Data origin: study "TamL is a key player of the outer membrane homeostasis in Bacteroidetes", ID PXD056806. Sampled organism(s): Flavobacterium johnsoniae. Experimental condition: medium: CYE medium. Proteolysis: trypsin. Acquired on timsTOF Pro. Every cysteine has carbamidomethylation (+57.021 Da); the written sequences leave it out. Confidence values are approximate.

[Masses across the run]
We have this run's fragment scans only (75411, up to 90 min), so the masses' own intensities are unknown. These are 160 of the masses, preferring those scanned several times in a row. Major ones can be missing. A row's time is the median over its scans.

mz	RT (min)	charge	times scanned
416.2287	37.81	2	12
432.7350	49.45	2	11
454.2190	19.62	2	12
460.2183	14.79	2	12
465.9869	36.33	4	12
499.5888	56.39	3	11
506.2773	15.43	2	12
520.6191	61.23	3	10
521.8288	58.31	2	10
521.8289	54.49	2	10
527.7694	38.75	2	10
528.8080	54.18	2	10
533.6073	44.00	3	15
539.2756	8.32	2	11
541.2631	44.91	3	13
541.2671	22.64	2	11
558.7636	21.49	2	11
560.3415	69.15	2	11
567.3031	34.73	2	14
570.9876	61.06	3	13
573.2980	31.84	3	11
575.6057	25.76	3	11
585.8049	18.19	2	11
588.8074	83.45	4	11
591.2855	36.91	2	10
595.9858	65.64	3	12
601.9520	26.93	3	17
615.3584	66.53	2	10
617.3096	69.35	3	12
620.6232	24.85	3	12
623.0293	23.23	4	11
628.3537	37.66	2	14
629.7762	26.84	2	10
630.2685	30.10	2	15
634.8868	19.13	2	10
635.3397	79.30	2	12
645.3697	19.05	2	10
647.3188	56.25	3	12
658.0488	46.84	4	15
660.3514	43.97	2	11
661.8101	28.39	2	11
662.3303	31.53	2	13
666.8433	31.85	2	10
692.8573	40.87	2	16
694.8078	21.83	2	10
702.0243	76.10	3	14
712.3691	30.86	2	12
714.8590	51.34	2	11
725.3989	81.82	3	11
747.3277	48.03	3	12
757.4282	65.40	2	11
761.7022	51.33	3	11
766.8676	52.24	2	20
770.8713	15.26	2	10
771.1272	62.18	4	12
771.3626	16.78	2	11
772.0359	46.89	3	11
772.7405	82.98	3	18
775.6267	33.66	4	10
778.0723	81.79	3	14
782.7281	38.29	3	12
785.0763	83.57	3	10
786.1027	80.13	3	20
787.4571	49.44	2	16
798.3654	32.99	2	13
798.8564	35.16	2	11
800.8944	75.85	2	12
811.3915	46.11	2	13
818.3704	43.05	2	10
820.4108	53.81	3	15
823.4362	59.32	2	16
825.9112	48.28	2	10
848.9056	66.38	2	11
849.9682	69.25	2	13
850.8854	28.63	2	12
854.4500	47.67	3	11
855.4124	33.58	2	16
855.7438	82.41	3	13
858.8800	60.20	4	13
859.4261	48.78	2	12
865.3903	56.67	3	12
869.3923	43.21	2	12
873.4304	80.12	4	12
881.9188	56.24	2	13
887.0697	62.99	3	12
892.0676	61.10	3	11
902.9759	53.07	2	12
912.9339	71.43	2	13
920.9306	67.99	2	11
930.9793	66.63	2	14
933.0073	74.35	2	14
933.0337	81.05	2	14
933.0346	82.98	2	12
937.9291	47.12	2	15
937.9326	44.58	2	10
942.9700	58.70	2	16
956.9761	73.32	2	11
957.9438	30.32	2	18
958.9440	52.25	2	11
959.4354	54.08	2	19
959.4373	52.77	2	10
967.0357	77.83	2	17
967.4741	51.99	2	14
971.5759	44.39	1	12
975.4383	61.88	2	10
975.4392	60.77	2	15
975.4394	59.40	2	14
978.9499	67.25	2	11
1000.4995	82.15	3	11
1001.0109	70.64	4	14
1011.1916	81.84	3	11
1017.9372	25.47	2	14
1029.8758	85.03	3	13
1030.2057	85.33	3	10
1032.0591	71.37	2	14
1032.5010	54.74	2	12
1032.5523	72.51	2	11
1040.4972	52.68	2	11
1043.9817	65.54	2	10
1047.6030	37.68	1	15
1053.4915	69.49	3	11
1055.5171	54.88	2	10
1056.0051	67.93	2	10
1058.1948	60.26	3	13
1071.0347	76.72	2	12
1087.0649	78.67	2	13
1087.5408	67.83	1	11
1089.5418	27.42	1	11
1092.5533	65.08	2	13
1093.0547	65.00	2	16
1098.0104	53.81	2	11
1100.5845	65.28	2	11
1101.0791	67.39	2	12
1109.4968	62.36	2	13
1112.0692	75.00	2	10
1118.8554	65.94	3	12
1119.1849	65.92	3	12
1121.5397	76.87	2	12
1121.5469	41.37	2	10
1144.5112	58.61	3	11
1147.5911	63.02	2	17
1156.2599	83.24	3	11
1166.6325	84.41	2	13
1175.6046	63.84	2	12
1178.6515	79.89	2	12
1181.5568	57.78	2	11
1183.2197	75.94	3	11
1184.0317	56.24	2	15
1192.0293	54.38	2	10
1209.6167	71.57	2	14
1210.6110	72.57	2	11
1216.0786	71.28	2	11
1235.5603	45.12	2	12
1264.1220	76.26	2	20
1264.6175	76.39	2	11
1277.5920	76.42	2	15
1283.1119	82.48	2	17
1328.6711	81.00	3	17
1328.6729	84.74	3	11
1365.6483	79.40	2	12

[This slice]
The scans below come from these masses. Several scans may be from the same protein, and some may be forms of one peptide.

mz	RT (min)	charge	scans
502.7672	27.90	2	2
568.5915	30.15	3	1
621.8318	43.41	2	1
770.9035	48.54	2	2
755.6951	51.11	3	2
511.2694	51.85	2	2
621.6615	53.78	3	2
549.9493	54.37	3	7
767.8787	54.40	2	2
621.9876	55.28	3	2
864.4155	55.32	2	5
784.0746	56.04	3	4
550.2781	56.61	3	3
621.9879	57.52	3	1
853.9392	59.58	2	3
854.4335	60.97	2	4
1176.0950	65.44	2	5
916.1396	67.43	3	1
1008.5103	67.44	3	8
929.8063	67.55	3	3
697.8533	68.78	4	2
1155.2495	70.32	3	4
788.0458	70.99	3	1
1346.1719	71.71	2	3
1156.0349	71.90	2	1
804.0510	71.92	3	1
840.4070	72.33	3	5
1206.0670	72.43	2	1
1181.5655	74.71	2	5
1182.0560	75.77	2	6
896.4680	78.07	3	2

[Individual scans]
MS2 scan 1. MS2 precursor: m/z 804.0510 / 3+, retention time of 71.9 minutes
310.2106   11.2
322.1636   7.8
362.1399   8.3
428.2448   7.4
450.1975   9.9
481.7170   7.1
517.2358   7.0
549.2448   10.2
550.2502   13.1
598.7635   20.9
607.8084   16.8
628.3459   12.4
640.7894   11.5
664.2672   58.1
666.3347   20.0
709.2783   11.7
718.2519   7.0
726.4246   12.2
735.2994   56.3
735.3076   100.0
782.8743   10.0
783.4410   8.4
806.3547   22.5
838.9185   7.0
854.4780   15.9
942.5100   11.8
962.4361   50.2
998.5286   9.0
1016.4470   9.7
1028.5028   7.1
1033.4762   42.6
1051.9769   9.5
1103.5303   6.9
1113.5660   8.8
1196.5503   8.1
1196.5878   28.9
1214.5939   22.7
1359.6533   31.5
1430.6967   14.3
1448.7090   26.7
Peptide candidates:
1. VPIPGYVGASGDTYANLADMENR, probability 98%
Annotation: b3 310.2106; int. TYAN 450.1975; y8++ 481.7170; y9++ 517.2358; y4 549.2448; y10++ 598.7635; y11-NH3++ 640.7894; y5 664.2672; b7 726.4246; y6 735.3076; b8 783.4410; b9 854.4780; y8 962.4361; b11 998.5286; y9-NH3 1016.4470; y9 1033.4762; b12 1113.5660; y10 1196.5503; b13-H2O 1196.5878; b13 1214.5939; b14-H2O 1359.6533; b15-H2O 1430.6967; b15 1448.7090

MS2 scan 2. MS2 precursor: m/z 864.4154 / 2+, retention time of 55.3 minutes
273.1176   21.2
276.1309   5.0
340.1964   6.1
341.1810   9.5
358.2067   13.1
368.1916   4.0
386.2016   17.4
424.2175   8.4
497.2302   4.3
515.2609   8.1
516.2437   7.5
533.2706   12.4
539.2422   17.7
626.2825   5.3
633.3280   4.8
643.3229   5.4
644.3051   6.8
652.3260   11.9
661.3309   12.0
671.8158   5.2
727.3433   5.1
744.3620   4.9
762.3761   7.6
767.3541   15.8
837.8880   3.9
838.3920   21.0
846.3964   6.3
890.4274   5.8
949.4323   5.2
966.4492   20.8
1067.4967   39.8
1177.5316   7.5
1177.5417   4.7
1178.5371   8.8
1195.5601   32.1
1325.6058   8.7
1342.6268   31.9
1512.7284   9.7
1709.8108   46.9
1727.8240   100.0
Peptide candidates:
1. TNGIFQTQADIDNYK, probability 99%
Annotation: b3 273.1176; int. FQ 276.1309; a4 358.2067; b4-H2O 368.1916; b4 386.2016; y3 424.2175; b5-H2O 515.2609; b5-NH3 516.2437; b5 533.2706; y4 539.2422; b6-H2O 643.3229; b6-NH3 644.3051; y5 652.3260; b6 661.3309; y11++ 671.8158; b7-H2O 744.3620; b7 762.3761; y6 767.3541; y7 838.3920; b8 890.4274; y8 966.4492; y9 1067.4967; y10-H2O 1177.5417; y10-NH3 1178.5371; y10 1195.5601; y11-NH3 1325.6058; y11 1342.6268; y13 1512.7284; parent 1727.8240

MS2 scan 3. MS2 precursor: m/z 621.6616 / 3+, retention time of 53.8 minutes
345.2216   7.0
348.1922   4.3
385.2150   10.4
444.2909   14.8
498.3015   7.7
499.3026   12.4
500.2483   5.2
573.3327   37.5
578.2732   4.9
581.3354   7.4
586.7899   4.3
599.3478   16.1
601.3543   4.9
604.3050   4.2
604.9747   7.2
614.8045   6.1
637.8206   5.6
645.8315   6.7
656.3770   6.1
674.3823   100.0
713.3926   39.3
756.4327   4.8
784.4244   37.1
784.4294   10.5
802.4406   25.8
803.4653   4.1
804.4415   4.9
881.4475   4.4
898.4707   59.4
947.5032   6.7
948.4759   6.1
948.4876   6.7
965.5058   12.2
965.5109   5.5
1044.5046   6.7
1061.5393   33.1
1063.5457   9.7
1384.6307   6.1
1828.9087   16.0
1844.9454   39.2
Peptide candidates:
1. RLDITNANYQTEVLGR, probability 99%
Annotation: y3 345.2216; b6-H2O++ 348.1922; b3 385.2150; y4 444.2909; b4 498.3015; y5 573.3327; b5-H2O 581.3354; b10-NH3++ 586.7899; b5 599.3478; b11++ 645.8315; y6-H2O 656.3770; y6 674.3823; b6 713.3926; a7 756.4327; b7 784.4294; y7 802.4406; b8-NH3 881.4475; b8 898.4707; y8-H2O 947.5032; y8-NH3 948.4759; y8 965.5058; b9-NH3 1044.5046; b9 1061.5393

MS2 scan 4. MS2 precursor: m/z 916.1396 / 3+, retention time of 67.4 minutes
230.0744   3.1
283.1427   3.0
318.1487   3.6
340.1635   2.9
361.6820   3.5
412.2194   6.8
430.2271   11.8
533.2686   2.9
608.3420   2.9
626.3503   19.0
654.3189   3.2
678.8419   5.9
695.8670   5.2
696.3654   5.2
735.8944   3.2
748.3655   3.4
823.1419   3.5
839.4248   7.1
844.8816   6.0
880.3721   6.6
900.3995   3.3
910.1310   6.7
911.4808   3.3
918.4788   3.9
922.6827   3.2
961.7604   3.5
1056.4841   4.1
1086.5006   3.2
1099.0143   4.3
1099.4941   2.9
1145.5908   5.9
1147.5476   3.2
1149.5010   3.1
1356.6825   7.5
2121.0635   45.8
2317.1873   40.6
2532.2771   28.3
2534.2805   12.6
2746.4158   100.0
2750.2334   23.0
Peptide candidates:
1. TIGGTPVPGQSPNAIPNPDLKWEETK, probability 60%
2. something unlisted, probability 40%
Annotation: int. PGQ 283.1427; b5-H2O 412.2194; b5 430.2271; b7-H2O 608.3420; b7 626.3503; y11++ 678.8419; parent-H2O+++ 910.1310; y9 1145.5908; y11 1356.6825; y19 2121.0635; y21 2317.1873; y24 2532.2771; parent 2746.4158

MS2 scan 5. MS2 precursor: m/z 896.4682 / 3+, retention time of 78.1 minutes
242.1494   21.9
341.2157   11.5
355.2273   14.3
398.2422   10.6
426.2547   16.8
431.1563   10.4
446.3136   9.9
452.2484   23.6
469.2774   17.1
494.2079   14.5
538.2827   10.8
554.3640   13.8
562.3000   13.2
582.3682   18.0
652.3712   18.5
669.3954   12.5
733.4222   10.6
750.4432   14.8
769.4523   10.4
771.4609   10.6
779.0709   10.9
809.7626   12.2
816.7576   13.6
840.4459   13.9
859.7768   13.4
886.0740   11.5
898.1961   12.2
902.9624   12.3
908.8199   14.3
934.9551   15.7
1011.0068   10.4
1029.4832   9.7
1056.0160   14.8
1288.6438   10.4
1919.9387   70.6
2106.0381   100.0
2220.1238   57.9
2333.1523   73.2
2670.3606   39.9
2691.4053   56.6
Peptide candidates:
1. IGALNLSVN(deam)GNFSYIKNEITYIDK, probability 85%
2. something unlisted, probability 15%
Annotation: b3 242.1494; int. LNL 341.2157; b4 355.2273; b5-NH3 452.2484; b5 469.2774; y4 538.2827; a6 554.3640; y9++ 562.3000; b6 582.3682; b7-NH3 652.3712; b7 669.3954; b8-H2O 750.4432; y15++ 902.9624; b13 1288.6438; y16 1919.9387; y18 2106.0381; y20 2333.1523

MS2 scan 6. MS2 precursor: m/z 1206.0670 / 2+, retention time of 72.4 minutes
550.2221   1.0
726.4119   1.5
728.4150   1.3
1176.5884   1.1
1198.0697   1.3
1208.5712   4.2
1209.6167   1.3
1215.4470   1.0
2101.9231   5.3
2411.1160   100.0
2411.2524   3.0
Peptide candidates:
1. VPIPGYVGASGDTYANLADMEN(deam)R, probability 45%
2. VPIPGYVGASGDTYAN(deam)LADMENR, probability 5%
3. something unlisted, probability 50%
Annotation, assuming the first: y4 550.2221; b7 726.4119; y20 2101.9231; parent 2411.1160

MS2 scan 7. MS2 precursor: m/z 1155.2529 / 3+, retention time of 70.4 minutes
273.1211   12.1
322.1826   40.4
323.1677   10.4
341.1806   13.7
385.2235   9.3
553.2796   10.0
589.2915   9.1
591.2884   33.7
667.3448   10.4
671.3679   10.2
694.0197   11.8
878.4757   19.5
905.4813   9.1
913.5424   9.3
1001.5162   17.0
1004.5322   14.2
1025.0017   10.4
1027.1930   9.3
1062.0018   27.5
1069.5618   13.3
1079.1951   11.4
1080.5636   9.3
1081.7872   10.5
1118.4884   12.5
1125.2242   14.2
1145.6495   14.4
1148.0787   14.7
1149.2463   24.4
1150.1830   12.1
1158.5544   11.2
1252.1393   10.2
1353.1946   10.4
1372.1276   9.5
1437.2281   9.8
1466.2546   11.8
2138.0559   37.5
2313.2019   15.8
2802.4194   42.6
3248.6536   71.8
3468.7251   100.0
Peptide candidates:
1. TNGIFQTQADIDNYKN(deam)AAGVVIQPNAKPGDFR, probability 45%
2. TNGIFQTQADIDN(deam)YKNAAGVVIQPNAKPGDFR, probability 40%
3. something unlisted, probability 15%
Annotation, assuming the first: b3 273.1211; y2 322.1826; y5 591.2884; y12++ 671.3679; y9 1001.5162; b20++ 1062.0018; y20++ 1080.5636; parent-H2O+++ 1149.2463; y23++ 1252.1393; b27++ 1437.2281; y27++ 1466.2546; y30 3248.6536

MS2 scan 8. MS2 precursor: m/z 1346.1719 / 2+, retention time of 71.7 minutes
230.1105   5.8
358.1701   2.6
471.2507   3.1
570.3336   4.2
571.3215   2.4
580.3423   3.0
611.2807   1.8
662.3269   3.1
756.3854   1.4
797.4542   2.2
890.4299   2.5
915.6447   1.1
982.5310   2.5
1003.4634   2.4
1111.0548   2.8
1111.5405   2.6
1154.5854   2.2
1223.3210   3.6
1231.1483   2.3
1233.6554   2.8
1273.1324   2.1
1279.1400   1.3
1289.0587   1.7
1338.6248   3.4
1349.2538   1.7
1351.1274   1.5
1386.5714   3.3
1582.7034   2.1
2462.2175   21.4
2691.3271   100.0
Peptide candidates:
1. TNGIFQTQADIDNYKNAAGVVIQPN, probability 90%
Annotation: y2 230.1105; y3 358.1701; y4 471.2507; y5 570.3336; y8 797.4542; b8 890.4299; y10 982.5310; b19-NH3++ 1003.4634; b21++ 1111.0548; b23 2462.2175; parent 2691.3271

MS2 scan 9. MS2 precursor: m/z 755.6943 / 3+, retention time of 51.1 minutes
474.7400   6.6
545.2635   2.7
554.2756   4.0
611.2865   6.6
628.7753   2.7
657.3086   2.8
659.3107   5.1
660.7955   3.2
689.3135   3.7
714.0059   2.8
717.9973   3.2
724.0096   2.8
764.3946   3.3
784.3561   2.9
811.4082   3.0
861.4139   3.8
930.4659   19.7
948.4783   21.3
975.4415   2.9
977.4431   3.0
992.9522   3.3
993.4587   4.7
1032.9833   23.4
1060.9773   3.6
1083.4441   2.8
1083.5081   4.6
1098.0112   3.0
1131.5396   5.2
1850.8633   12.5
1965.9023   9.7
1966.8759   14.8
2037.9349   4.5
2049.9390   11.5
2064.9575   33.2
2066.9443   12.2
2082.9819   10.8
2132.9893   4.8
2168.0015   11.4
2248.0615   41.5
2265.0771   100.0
Peptide candidates: none found

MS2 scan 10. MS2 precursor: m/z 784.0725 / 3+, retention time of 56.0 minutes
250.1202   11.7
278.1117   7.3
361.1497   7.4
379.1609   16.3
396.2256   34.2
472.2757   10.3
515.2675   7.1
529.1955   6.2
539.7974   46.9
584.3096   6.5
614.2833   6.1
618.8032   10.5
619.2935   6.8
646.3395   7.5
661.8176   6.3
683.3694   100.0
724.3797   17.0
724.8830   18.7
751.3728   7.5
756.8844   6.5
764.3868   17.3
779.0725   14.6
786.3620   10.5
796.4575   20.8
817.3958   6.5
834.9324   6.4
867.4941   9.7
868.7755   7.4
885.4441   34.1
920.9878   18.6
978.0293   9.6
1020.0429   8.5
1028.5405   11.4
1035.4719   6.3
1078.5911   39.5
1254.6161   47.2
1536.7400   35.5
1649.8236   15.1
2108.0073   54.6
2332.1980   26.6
Peptide candidates:
1. NYTIGGTPVPGQSPNAIPNPDLK, probability 90%
Annotation: a2 250.1202; b2 278.1117; b3-H2O 361.1497; b3 379.1609; int. PNAI 396.2256; y4 472.2757; y10++ 539.7974; y6 683.3694; y14++ 724.3797; y14++ iso1 724.8830; y7 796.4575; y8 867.4941; b9-H2O 885.4441; y19-H2O++ 920.9878; y21-NH3++ 1028.5405; y10 1078.5911; b13-H2O 1254.6161; b16-H2O 1536.7400; b17-H2O 1649.8236

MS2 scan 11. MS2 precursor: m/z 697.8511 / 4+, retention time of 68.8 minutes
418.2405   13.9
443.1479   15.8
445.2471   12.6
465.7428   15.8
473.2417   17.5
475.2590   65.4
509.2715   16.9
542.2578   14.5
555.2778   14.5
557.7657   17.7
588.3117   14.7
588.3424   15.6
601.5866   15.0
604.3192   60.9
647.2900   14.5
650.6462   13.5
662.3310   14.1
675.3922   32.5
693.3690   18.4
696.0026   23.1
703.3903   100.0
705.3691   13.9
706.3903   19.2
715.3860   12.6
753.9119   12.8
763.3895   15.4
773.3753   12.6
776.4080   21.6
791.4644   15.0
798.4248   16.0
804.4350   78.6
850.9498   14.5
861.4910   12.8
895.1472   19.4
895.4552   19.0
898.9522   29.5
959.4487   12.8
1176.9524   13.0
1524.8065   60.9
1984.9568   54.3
Peptide candidates:
1. IRGGYGVTGNDSSPDFLYLSTIGN(deam)KR, probability 80%
2. something unlisted, probability 20%
Annotation: y3 418.2405; int. PDFL 473.2417; y4 475.2590; y5 588.3424; b6 604.3192; y18+++ 662.3310; a7 675.3922; y19+++ 696.0026; b7 703.3903; y12-H2O++ 705.3691; y13-H2O++ 753.9119; b8 804.4350; y16-NH3++ 898.9522; y13 1524.8065; y18 1984.9568

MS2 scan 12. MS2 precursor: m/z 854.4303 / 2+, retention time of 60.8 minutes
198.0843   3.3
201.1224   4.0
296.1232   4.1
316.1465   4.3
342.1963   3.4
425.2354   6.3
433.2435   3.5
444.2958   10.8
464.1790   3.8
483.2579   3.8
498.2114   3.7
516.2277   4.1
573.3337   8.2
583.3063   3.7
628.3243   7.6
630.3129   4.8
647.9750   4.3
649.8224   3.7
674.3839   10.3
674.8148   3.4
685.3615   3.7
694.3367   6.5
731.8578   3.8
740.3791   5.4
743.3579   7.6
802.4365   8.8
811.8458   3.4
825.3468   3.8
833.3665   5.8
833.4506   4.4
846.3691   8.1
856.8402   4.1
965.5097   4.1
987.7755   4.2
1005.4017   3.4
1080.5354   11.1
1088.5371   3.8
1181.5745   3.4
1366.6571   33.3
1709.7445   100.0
Against scan 3, the neutral mass is about 155.12 Da lighter. The peaks in common include that scan's y4, y5, y6, y7 and y8. Moved by the same mass: scan 3's b8 to 743.3579 (b7 here).
Peptide candidates:
1. LDITNAN(deam)YQTEVLGR, probability 99%
Annotation: a2 201.1224; b3 342.1963; b4-H2O 425.2354; y4 444.2958; int. NAN(deam)Y 464.1790; y8++ 483.2579; y5 573.3337; b6 628.3243; y6 674.3839; y12-H2O++ 674.8148; y13-NH3++ 731.8578; y13++ 740.3791; b7 743.3579; y7 802.4365; y8 965.5097; y9 1080.5354; y12 1366.6571

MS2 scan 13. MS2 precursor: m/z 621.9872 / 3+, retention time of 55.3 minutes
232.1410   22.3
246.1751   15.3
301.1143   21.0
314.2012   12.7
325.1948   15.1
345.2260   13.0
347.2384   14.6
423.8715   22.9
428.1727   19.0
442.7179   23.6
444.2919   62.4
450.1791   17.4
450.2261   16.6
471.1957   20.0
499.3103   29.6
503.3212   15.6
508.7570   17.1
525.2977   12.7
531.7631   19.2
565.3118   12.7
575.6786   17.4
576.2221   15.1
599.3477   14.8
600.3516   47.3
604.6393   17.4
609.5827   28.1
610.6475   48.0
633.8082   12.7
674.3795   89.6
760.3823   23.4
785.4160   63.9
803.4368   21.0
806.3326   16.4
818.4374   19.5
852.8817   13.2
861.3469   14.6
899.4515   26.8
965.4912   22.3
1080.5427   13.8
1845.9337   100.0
Relative to scan 3, the neutral mass is about 0.98 Da heavier. Shared peaks include that scan's b5, y3, y4, y6 and y8. Moved by the same mass: scan 3's b8 to 899.4515.
Peptide candidates:
1. RLDITNAN(deam)YQTEVLGR, probability 60%
2. RLDITN(deam)ANYQTEVLGR, probability 40%
Annotation, assuming the first: y2 232.1410; int. NAN(deam) 301.1143; y3 345.2260; y4 444.2919; b8++ 450.2261; b9++ 531.7631; b5 599.3477; y6 674.3795; b13++ 760.3823; y7-NH3 785.4160; b8 899.4515; y8 965.4912; y9 1080.5427

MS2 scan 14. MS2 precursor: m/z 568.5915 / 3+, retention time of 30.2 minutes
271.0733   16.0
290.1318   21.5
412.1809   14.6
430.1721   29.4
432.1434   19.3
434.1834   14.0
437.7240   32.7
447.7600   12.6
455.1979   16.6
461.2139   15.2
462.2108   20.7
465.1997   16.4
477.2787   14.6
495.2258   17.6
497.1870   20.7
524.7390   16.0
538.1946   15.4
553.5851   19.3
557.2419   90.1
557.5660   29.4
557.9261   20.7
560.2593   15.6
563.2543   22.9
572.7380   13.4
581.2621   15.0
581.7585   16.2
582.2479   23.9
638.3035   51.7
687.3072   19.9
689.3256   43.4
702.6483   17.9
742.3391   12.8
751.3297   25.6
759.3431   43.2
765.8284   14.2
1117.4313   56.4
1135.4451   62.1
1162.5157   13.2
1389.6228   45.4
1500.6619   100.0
Peptide candidates:
1. WQDLN(deam)GDGKIDGNDR, probability 95%
Annotation: b3 430.1721; y8++ 437.7240; y4 461.2139; y11-NH3++ 572.7380; y11++ 581.2621; y11++ iso1 581.7585; y6 689.3256; y14++ 759.3431; y13 1389.6228; y14-NH3 1500.6619

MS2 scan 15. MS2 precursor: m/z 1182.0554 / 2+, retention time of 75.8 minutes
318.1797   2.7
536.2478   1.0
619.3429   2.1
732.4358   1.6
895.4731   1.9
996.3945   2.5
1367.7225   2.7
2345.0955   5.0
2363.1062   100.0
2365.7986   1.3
Peptide candidates:
1. GGYGVTGN(deam)DSSPDFLYLSTIGNK, probability 50%
2. something unlisted, probability 50%
Annotation: y3 318.1797; y6 619.3429; y7 732.4358; b11 996.3945; y12 1367.7225; parent 2363.1062

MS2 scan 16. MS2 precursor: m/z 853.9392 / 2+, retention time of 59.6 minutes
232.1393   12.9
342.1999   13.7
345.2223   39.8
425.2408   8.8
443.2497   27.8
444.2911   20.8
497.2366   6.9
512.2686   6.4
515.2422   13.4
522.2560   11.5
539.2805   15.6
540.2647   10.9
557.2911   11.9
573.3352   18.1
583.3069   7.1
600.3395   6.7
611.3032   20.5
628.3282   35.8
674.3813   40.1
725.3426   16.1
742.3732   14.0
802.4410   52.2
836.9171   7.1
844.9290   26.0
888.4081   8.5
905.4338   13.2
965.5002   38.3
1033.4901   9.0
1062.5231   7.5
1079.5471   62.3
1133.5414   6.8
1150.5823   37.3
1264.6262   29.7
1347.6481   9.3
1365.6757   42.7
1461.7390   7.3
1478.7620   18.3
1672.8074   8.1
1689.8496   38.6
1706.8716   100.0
Compared with scan 12, the neutral mass is about 0.98 Da lighter. Shared peaks include scan 12's b3, b6, y4, y5, y6, y7 and y8. Shifted by that mass: that scan's b7 to 742.3732, y9 to 1079.5471, y12 to 1365.6757.
Peptide candidates:
1. LDITNANYQTEVLGR, probability 99%
Annotation: y2 232.1393; b3 342.1999; y3 345.2223; b4-H2O 425.2408; b4 443.2497; y4 444.2911; b5-H2O 539.2805; b5-NH3 540.2647; b5 557.2911; y5 573.3352; b6-NH3 611.3032; b6 628.3282; y6 674.3813; b7-NH3 725.3426; b7 742.3732; y7 802.4410; parent-H2O++ 844.9290; b8-NH3 888.4081; b8 905.4338; y8 965.5002; b9 1033.4901; y9-NH3 1062.5231; y9 1079.5471; y10-NH3 1133.5414; y10 1150.5823; y11 1264.6262; y12-H2O 1347.6481; y12 1365.6757; y13-NH3 1461.7390; y13 1478.7620; parent 1706.8716

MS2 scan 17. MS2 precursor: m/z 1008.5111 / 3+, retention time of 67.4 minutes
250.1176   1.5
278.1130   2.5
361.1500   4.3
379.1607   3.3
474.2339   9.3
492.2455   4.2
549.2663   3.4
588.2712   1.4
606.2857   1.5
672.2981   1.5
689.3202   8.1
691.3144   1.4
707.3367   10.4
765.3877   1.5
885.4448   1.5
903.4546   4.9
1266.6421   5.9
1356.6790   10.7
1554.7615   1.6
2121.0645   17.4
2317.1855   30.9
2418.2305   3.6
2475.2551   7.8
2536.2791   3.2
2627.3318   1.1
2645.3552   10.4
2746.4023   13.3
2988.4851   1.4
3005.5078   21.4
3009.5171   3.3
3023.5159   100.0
Against scan 10, this peptide measures about 673.32 Da heavier. Recurring here: scan 10's b2 and b3. Moved by the same mass: that scan's y6 to 1356.6790 (y11 here).
Peptide candidates:
1. NYTIGGTPVPGQSPNAIPNPDLKWEETK, probability 90%
Annotation: a2 250.1176; b2 278.1130; b3-H2O 361.1500; b3 379.1607; b4-H2O 474.2339; b4 492.2455; b5 549.2663; b6-H2O 588.2712; b6 606.2857; b7-H2O 689.3202; b7 707.3367; b9-H2O 885.4448; b9 903.4546; y24++ 1266.6421; y11 1356.6790; b16 1554.7615; y19 2121.0645; y21 2317.1855; y22 2418.2305; y23 2475.2551; y25-H2O 2627.3318; y25 2645.3552; y26 2746.4023; parent 3023.5159

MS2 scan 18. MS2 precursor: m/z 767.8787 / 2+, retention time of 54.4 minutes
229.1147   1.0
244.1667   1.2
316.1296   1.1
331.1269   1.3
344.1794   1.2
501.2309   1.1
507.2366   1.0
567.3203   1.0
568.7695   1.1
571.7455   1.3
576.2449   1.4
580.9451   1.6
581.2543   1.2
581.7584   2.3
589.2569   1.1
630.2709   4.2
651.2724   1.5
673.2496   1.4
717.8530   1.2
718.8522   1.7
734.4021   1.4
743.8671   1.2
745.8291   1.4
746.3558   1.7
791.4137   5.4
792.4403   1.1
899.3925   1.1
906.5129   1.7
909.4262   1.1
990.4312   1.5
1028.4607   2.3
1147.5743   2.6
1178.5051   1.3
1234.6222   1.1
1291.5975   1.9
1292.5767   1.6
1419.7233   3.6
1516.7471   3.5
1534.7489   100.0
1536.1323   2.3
Peptide candidates:
1. DGNDRDFLGTSLPK, probability 85%
2. something unlisted, probability 15%
Annotation: y2 244.1667; y10++ 567.3203; b11-NH3++ 581.2543; b6 673.2496; b9 990.4312; b11 1178.5051; b12 1291.5975; y13 1419.7233; parent 1534.7489

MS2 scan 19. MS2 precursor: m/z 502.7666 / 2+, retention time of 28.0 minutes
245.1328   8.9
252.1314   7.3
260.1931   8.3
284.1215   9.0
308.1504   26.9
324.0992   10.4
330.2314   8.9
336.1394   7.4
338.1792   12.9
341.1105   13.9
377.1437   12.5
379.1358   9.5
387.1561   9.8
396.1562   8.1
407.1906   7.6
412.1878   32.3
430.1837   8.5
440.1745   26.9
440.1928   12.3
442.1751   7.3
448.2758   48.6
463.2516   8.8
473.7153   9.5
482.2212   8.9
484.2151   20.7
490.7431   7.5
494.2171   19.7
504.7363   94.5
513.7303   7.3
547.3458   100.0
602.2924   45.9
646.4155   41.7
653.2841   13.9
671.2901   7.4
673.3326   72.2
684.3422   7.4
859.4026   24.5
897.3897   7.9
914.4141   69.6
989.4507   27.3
Peptide candidates:
1. EN(deam)NVVTSLK, probability 60%
2. ENN(deam)VVTSLK, probability 35%
Annotation, assuming the first: y2 260.1931; b3-H2O 341.1105; b4-H2O 440.1745; y4 448.2758; y5 547.3458; y6 646.4155

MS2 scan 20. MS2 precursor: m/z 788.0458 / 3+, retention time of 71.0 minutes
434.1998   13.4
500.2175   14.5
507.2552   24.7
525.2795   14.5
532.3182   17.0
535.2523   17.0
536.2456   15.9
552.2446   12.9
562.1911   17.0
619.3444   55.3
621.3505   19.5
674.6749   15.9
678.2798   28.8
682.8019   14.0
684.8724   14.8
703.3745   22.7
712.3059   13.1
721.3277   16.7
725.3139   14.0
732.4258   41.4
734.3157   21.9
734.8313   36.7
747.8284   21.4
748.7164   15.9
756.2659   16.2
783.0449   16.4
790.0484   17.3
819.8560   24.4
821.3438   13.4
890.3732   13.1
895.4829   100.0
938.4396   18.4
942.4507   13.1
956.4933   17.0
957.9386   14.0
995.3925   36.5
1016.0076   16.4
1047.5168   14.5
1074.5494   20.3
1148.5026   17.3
Peptide candidates:
1. GGYGVTGNDSSPDFLYLSTIGNK, probability 90%
Annotation: b5 434.1998; a6 507.2552; y5 532.3182; b6 535.2523; y6 619.3444; y7 732.4258; b9 821.3438; b10-H2O 890.3732; y8 895.4829; b11 995.3925

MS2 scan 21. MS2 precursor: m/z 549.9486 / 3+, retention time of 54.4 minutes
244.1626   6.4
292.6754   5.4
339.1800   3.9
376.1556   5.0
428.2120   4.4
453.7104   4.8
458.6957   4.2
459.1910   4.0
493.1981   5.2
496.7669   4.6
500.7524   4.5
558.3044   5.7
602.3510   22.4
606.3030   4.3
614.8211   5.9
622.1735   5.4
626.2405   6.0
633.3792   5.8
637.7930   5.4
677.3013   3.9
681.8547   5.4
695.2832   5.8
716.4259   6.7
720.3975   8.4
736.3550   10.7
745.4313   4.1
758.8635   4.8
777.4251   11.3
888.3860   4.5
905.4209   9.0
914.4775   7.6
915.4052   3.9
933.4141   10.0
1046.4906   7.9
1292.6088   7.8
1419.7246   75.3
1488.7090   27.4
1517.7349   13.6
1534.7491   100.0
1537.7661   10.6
Peptide candidates:
1. IDGNDRDFLGTSLPK, probability 90%
Annotation: y2 244.1626; y6-H2O++ 292.6754; b8-NH3++ 458.6957; y6 602.3510; y12++ 681.8547; b8 933.4141; b9 1046.4906; y13 1419.7246; y14-NH3 1517.7349; y14 1534.7491

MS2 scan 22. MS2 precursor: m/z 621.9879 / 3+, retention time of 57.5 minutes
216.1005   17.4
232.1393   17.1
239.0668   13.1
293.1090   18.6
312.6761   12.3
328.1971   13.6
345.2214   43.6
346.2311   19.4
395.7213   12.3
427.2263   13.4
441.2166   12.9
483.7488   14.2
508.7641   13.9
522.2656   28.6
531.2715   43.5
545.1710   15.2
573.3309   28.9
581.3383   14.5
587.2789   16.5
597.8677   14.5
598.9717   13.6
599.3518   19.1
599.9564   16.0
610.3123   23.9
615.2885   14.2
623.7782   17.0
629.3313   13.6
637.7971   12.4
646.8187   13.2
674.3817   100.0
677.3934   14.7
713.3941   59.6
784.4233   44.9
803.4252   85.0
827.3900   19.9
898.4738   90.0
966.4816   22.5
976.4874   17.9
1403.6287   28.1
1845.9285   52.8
Relative to scan 3, this peptide measures about 0.98 Da heavier. Recurring here: scan 3's b5, b6, b7, b8, y3, y5 and y6. Moved by the same mass: scan 3's y7 to 803.4252, y8 to 966.4816.
Peptide candidates:
1. RLDITNANYQ(deam)TEVLGR, probability 99%
Annotation: y2 232.1393; y3-NH3 328.1971; y3 345.2214; y8++ 483.7488; b9-H2O++ 522.2656; b9++ 531.2715; y5 573.3309; b5-H2O 581.3383; b10-NH3++ 587.2789; b5 599.3518; b11-NH3++ 637.7971; y6 674.3817; b6 713.3941; b7 784.4233; y7 803.4252; b8 898.4738; y8 966.4816; b12-NH3 1403.6287

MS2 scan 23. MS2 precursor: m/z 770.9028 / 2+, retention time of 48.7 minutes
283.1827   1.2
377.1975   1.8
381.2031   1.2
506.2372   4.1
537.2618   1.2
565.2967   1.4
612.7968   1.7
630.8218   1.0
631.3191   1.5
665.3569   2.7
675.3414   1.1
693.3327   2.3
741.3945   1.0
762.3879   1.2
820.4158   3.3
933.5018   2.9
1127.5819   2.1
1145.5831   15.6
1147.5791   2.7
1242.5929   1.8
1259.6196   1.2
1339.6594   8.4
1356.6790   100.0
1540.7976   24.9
Peptide candidates:
1. AIPNPDLKWEETK, probability 99%
Annotation: y3 377.1975; y4 506.2372; int. PNPDL 537.2618; int. PNPDLK 665.3569; parent-NH3++ 762.3879; y6 820.4158; y7 933.5018; y9-H2O 1127.5819; y9 1145.5831; b10-NH3 1147.5791; y10-NH3 1242.5929; y10 1259.6196; y11-NH3 1339.6594; y11 1356.6790; parent 1540.7976

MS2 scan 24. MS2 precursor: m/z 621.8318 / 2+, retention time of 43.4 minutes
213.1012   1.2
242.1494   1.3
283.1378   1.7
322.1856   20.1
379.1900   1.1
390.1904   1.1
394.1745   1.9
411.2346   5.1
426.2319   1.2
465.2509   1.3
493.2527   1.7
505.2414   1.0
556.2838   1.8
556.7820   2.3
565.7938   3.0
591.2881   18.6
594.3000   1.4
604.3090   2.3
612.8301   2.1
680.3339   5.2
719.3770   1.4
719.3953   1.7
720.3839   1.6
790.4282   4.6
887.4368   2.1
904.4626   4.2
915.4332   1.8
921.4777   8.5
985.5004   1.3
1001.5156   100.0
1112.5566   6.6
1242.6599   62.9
Peptide candidates:
1. IQPNAKPGDFR, probability 99%
Annotation: b2 242.1494; int. PNA 283.1378; y2 322.1856; int. PNAK 411.2346; y10-H2O++ 556.2838; y10-NH3++ 556.7820; y5 591.2881; parent-H2O++ 612.8301; y6 719.3770; y8-NH3 887.4368; y8 904.4626; b9 921.4777; y9 1001.5156; y10-NH3 1112.5566; parent 1242.6599

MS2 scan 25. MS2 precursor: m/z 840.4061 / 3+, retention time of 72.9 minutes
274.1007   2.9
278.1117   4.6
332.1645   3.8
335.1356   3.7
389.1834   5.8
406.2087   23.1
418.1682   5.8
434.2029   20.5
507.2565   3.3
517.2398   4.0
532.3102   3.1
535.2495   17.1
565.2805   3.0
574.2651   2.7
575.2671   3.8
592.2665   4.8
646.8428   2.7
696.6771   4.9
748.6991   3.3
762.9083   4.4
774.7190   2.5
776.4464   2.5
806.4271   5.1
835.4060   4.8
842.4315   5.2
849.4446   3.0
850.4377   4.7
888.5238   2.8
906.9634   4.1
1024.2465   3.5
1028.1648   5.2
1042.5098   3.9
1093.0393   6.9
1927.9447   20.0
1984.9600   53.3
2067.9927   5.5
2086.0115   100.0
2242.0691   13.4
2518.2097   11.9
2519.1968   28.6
Peptide candidates:
1. GGYGVTGN(deam)DSSPDFLYLSTIGNKR, probability 80%
2. something unlisted, probability 20%
Annotation: int. TGN(deam) 274.1007; b3 278.1117; b4 335.1356; a5 406.2087; b5 434.2029; a6 507.2565; b6-H2O 517.2398; b6 535.2495; b7-H2O 574.2651; b7 592.2665; y15++ 849.4446; y8 888.5238; y16++ 906.9634; y20++ 1093.0393; y17 1927.9447; y18 1984.9600; y19-H2O 2067.9927; y19 2086.0115; y21 2242.0691; parent 2519.1968

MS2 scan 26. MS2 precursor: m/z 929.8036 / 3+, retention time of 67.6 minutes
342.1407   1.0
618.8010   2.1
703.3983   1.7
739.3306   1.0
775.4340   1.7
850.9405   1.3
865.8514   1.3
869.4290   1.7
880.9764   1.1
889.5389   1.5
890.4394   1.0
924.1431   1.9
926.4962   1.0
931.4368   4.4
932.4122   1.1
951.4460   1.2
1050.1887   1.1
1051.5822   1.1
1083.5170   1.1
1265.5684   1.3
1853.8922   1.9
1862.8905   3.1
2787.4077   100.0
Peptide candidates:
1. IRGGYGVTGNDSSPDFLYLSTIGNKR, probability 60%
2. something unlisted, probability 40%
Annotation: b7 703.3983; y7 775.4340; parent-NH3+++ 924.1431; y9 1051.5822; parent 2787.4077

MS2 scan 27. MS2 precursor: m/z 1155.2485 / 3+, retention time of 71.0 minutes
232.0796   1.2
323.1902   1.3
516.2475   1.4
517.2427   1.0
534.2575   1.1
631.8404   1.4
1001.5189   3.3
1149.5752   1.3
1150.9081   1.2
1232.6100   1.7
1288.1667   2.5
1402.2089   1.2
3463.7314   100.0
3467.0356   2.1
Peptide candidates:
1. TN(deam)GIFQTQADIDNYKNAAGVVIQPNAKPGDFR, probability 45%
2. something unlisted, probability 55%
Annotation: b5-H2O 516.2475; b5 534.2575; y9 1001.5189; parent-NH3+++ 1149.5752; parent 3463.7314

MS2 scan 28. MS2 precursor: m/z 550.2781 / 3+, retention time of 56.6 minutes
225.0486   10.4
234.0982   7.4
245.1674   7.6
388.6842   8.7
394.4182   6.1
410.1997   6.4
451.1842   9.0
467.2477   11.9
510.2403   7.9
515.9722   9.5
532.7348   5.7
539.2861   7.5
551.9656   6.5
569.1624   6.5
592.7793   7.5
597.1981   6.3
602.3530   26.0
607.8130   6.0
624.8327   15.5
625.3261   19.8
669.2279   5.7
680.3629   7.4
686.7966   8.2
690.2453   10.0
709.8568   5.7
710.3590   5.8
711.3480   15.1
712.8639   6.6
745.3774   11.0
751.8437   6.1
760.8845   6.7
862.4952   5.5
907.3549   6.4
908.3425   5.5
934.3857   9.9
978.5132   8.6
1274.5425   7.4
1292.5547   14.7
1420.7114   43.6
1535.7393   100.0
Compared with scan 21, this peptide measures about 0.99 Da heavier. The peaks in common include scan 21's y6. Shifted by that mass: scan 21's b8 to 934.3857, y13 to 1420.7114, y14 to 1535.7393.
Peptide candidates:
1. IDGN(deam)DRDFLGTSLPK, probability 90%
Annotation: y6 602.3530; y11++ 624.8327; y8 862.4952; b8 934.3857; b12-H2O 1274.5425; b12 1292.5547; y13 1420.7114; y14 1535.7393

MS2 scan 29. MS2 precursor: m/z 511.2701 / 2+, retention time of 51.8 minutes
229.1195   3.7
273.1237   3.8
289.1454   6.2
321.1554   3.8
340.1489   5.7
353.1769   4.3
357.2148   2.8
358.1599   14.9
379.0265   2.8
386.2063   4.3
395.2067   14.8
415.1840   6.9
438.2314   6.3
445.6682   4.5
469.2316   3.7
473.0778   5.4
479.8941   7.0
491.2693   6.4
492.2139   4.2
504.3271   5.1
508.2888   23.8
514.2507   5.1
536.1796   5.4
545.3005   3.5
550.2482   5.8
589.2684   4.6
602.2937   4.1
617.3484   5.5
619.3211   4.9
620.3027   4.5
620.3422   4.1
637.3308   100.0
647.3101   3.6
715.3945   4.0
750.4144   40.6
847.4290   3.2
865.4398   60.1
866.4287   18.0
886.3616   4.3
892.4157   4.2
Peptide candidates:
1. GVDIELGYR, probability 99%
Annotation: int. DI 229.1195; y2-NH3 321.1554; int. DIE-H2O 340.1489; int. DIE 358.1599; y3 395.2067; y4 508.2888; b5 514.2507; y5-H2O 619.3211; y5-NH3 620.3027; y5 637.3308; y6 750.4144; y7 865.4398

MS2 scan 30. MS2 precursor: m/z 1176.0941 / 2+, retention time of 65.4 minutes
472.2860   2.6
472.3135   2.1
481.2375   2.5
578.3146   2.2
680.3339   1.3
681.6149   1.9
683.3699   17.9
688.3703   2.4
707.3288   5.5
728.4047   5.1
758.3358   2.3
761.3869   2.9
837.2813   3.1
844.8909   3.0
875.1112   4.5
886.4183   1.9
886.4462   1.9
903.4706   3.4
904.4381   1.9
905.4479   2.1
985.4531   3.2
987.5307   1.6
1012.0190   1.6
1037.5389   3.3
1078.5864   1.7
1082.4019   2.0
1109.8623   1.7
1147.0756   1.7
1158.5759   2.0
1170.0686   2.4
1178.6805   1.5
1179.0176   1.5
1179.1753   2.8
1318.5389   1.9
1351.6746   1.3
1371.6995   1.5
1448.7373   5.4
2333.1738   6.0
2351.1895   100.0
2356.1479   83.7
Relative to scan 10, the neutral mass is about 0.98 Da heavier. Shared peaks include scan 10's y4, y6 and y10.
Peptide candidates:
1. NYTIGGTPVPGQ(deam)SPNAIPNPDLK, probability 80%
2. something unlisted, probability 20%
Annotation: y4 472.2860; y6 683.3699; b7 707.3288; b9-NH3 886.4183; b9 903.4706; y21++ 1037.5389; y10 1078.5864; y13 1351.6746; y14 1448.7373; parent 2351.1895

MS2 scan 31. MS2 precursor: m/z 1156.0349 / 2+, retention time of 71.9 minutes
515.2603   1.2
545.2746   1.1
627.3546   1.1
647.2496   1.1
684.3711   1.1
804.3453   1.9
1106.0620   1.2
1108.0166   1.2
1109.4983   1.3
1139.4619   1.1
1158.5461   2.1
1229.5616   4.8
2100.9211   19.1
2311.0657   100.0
Peptide candidates:
1. PIPGYVGASGDTYANLADMENR, probability 60%
2. something unlisted, probability 40%
Annotation: b6 627.3546; y5-NH3 647.2496; b7 684.3711; y20 2100.9211; parent 2311.0657

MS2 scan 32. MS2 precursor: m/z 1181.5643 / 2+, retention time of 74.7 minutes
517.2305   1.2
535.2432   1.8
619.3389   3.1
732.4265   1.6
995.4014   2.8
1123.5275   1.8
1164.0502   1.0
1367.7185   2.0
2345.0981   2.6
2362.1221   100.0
Same neutral mass as scan 20, at another charge, but 4 min later. Recurring here: that scan's b6, b11, y6 and y7.
Peptide candidates:
1. GGYGVTGNDSSPDFLYLSTIGNK, probability 60%
2. something unlisted, probability 40%
Annotation: b6 535.2432; y6 619.3389; y7 732.4265; b11 995.4014; y12 1367.7185; parent 2362.1221

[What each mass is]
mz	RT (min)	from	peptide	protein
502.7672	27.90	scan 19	EN(deam)NVVTSLK (site uncertain)	TonB-linked outer membrane protein, SusC/RagA family (A0A1M5GE35)
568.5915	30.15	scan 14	WQDLN(deam)GDGKIDGNDR	TonB-linked outer membrane protein, SusC/RagA family (A0A1M5GE35)
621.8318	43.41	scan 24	IQPNAKPGDFR	TonB-linked outer membrane protein, SusC/RagA family (A0A1M5GE35)
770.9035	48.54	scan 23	AIPNPDLKWEETK	TonB-linked outer membrane protein, SusC/RagA family (A0A1M5GE35)
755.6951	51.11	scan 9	unlabelled	-
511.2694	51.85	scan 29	GVDIELGYR	TonB-linked outer membrane protein, SusC/RagA family (A0A1M5GE35)
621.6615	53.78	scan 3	RLDITNANYQTEVLGR	TonB-linked outer membrane protein, SusC/RagA family (A0A1M5GE35)
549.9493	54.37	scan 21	IDGNDRDFLGTSLPK	TonB-linked outer membrane protein, SusC/RagA family (A0A1M5GE35)
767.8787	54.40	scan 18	DGNDRDFLGTSLPK	TonB-linked outer membrane protein, SusC/RagA family (A0A1M5GE35)
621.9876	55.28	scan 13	RLDITNAN(deam)YQTEVLGR (site uncertain)	TonB-linked outer membrane protein, SusC/RagA family (A0A1M5GE35)
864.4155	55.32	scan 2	TNGIFQTQADIDNYK	TonB-linked outer membrane protein, SusC/RagA family (A0A1M5GE35)
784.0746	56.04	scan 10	NYTIGGTPVPGQSPNAIPNPDLK	TonB-linked outer membrane protein, SusC/RagA family (A0A1M5GE35)
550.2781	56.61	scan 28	IDGN(deam)DRDFLGTSLPK	TonB-linked outer membrane protein, SusC/RagA family (A0A1M5GE35)
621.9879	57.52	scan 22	RLDITNANYQ(deam)TEVLGR	TonB-linked outer membrane protein, SusC/RagA family (A0A1M5GE35)
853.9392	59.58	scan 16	LDITNANYQTEVLGR	TonB-linked outer membrane protein, SusC/RagA family (A0A1M5GE35)
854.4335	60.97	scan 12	LDITNAN(deam)YQTEVLGR	TonB-linked outer membrane protein, SusC/RagA family (A0A1M5GE35)
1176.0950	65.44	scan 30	NYTIGGTPVPGQ(deam)SPNAIPNPDLK (uncertain)	TonB-linked outer membrane protein, SusC/RagA family (A0A1M5GE35), if the peptide is right
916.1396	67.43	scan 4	TIGGTPVPGQSPNAIPNPDLKWEETK (uncertain)	TonB-linked outer membrane protein, SusC/RagA family (A0A1M5GE35), if the peptide is right
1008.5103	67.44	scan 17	NYTIGGTPVPGQSPNAIPNPDLKWEETK	TonB-linked outer membrane protein, SusC/RagA family (A0A1M5GE35)
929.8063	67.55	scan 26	IRGGYGVTGNDSSPDFLYLSTIGNKR (uncertain)	TonB-linked outer membrane protein, SusC/RagA family (A0A1M5GE35), if the peptide is right
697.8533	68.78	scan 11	IRGGYGVTGNDSSPDFLYLSTIGN(deam)KR (uncertain)	TonB-linked outer membrane protein, SusC/RagA family (A0A1M5GE35), if the peptide is right
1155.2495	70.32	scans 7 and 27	TNGIFQTQADIDNYKN(deam)AAGVVIQPNAKPGDFR (site uncertain)	TonB-linked outer membrane protein, SusC/RagA family (A0A1M5GE35)
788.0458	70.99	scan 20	GGYGVTGNDSSPDFLYLSTIGNK	TonB-linked outer membrane protein, SusC/RagA family (A0A1M5GE35)
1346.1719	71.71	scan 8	TNGIFQTQADIDNYKNAAGVVIQPN	TonB-linked outer membrane protein, SusC/RagA family (A0A1M5GE35)
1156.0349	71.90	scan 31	PIPGYVGASGDTYANLADMENR (uncertain)	TonB-linked outer membrane protein, SusC/RagA family (A0A1M5GE35), if the peptide is right
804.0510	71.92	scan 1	VPIPGYVGASGDTYANLADMENR	TonB-linked outer membrane protein, SusC/RagA family (A0A1M5GE35)
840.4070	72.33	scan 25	GGYGVTGN(deam)DSSPDFLYLSTIGNKR (uncertain)	TonB-linked outer membrane protein, SusC/RagA family (A0A1M5GE35), if the peptide is right
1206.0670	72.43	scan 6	VPIPGYVGASGDTYANLADMEN(deam)R (only a guess)	TonB-linked outer membrane protein, SusC/RagA family (A0A1M5GE35), if the peptide is right
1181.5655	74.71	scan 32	GGYGVTGNDSSPDFLYLSTIGNK (uncertain)	TonB-linked outer membrane protein, SusC/RagA family (A0A1M5GE35), if the peptide is right
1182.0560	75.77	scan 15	GGYGVTGN(deam)DSSPDFLYLSTIGNK (only a guess)	TonB-linked outer membrane protein, SusC/RagA family (A0A1M5GE35), if the peptide is right
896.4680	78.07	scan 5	IGALNLSVN(deam)GNFSYIKNEITYIDK	TonB-linked outer membrane protein, SusC/RagA family (A0A1M5GE35)

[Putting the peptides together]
- Scans 1, 2, 3, 5, 7, 8, 10, 12, 13, 14, 16, 17, 18, 19, 20, 21, 22, 23, 24, 28 and 29: 17 peptides of TonB-linked outer membrane protein, SusC/RagA family (SAMN05444388_101374, A0A1M5GE35). These scans cover residues 644-652, 655-677, 679-706, 738-769, 772-795, 830-885 and 919-934 of its 1049 residues. Scans 4, 6, 11, 15, 25, 26, 27, 30, 31 and 32 may belong here too.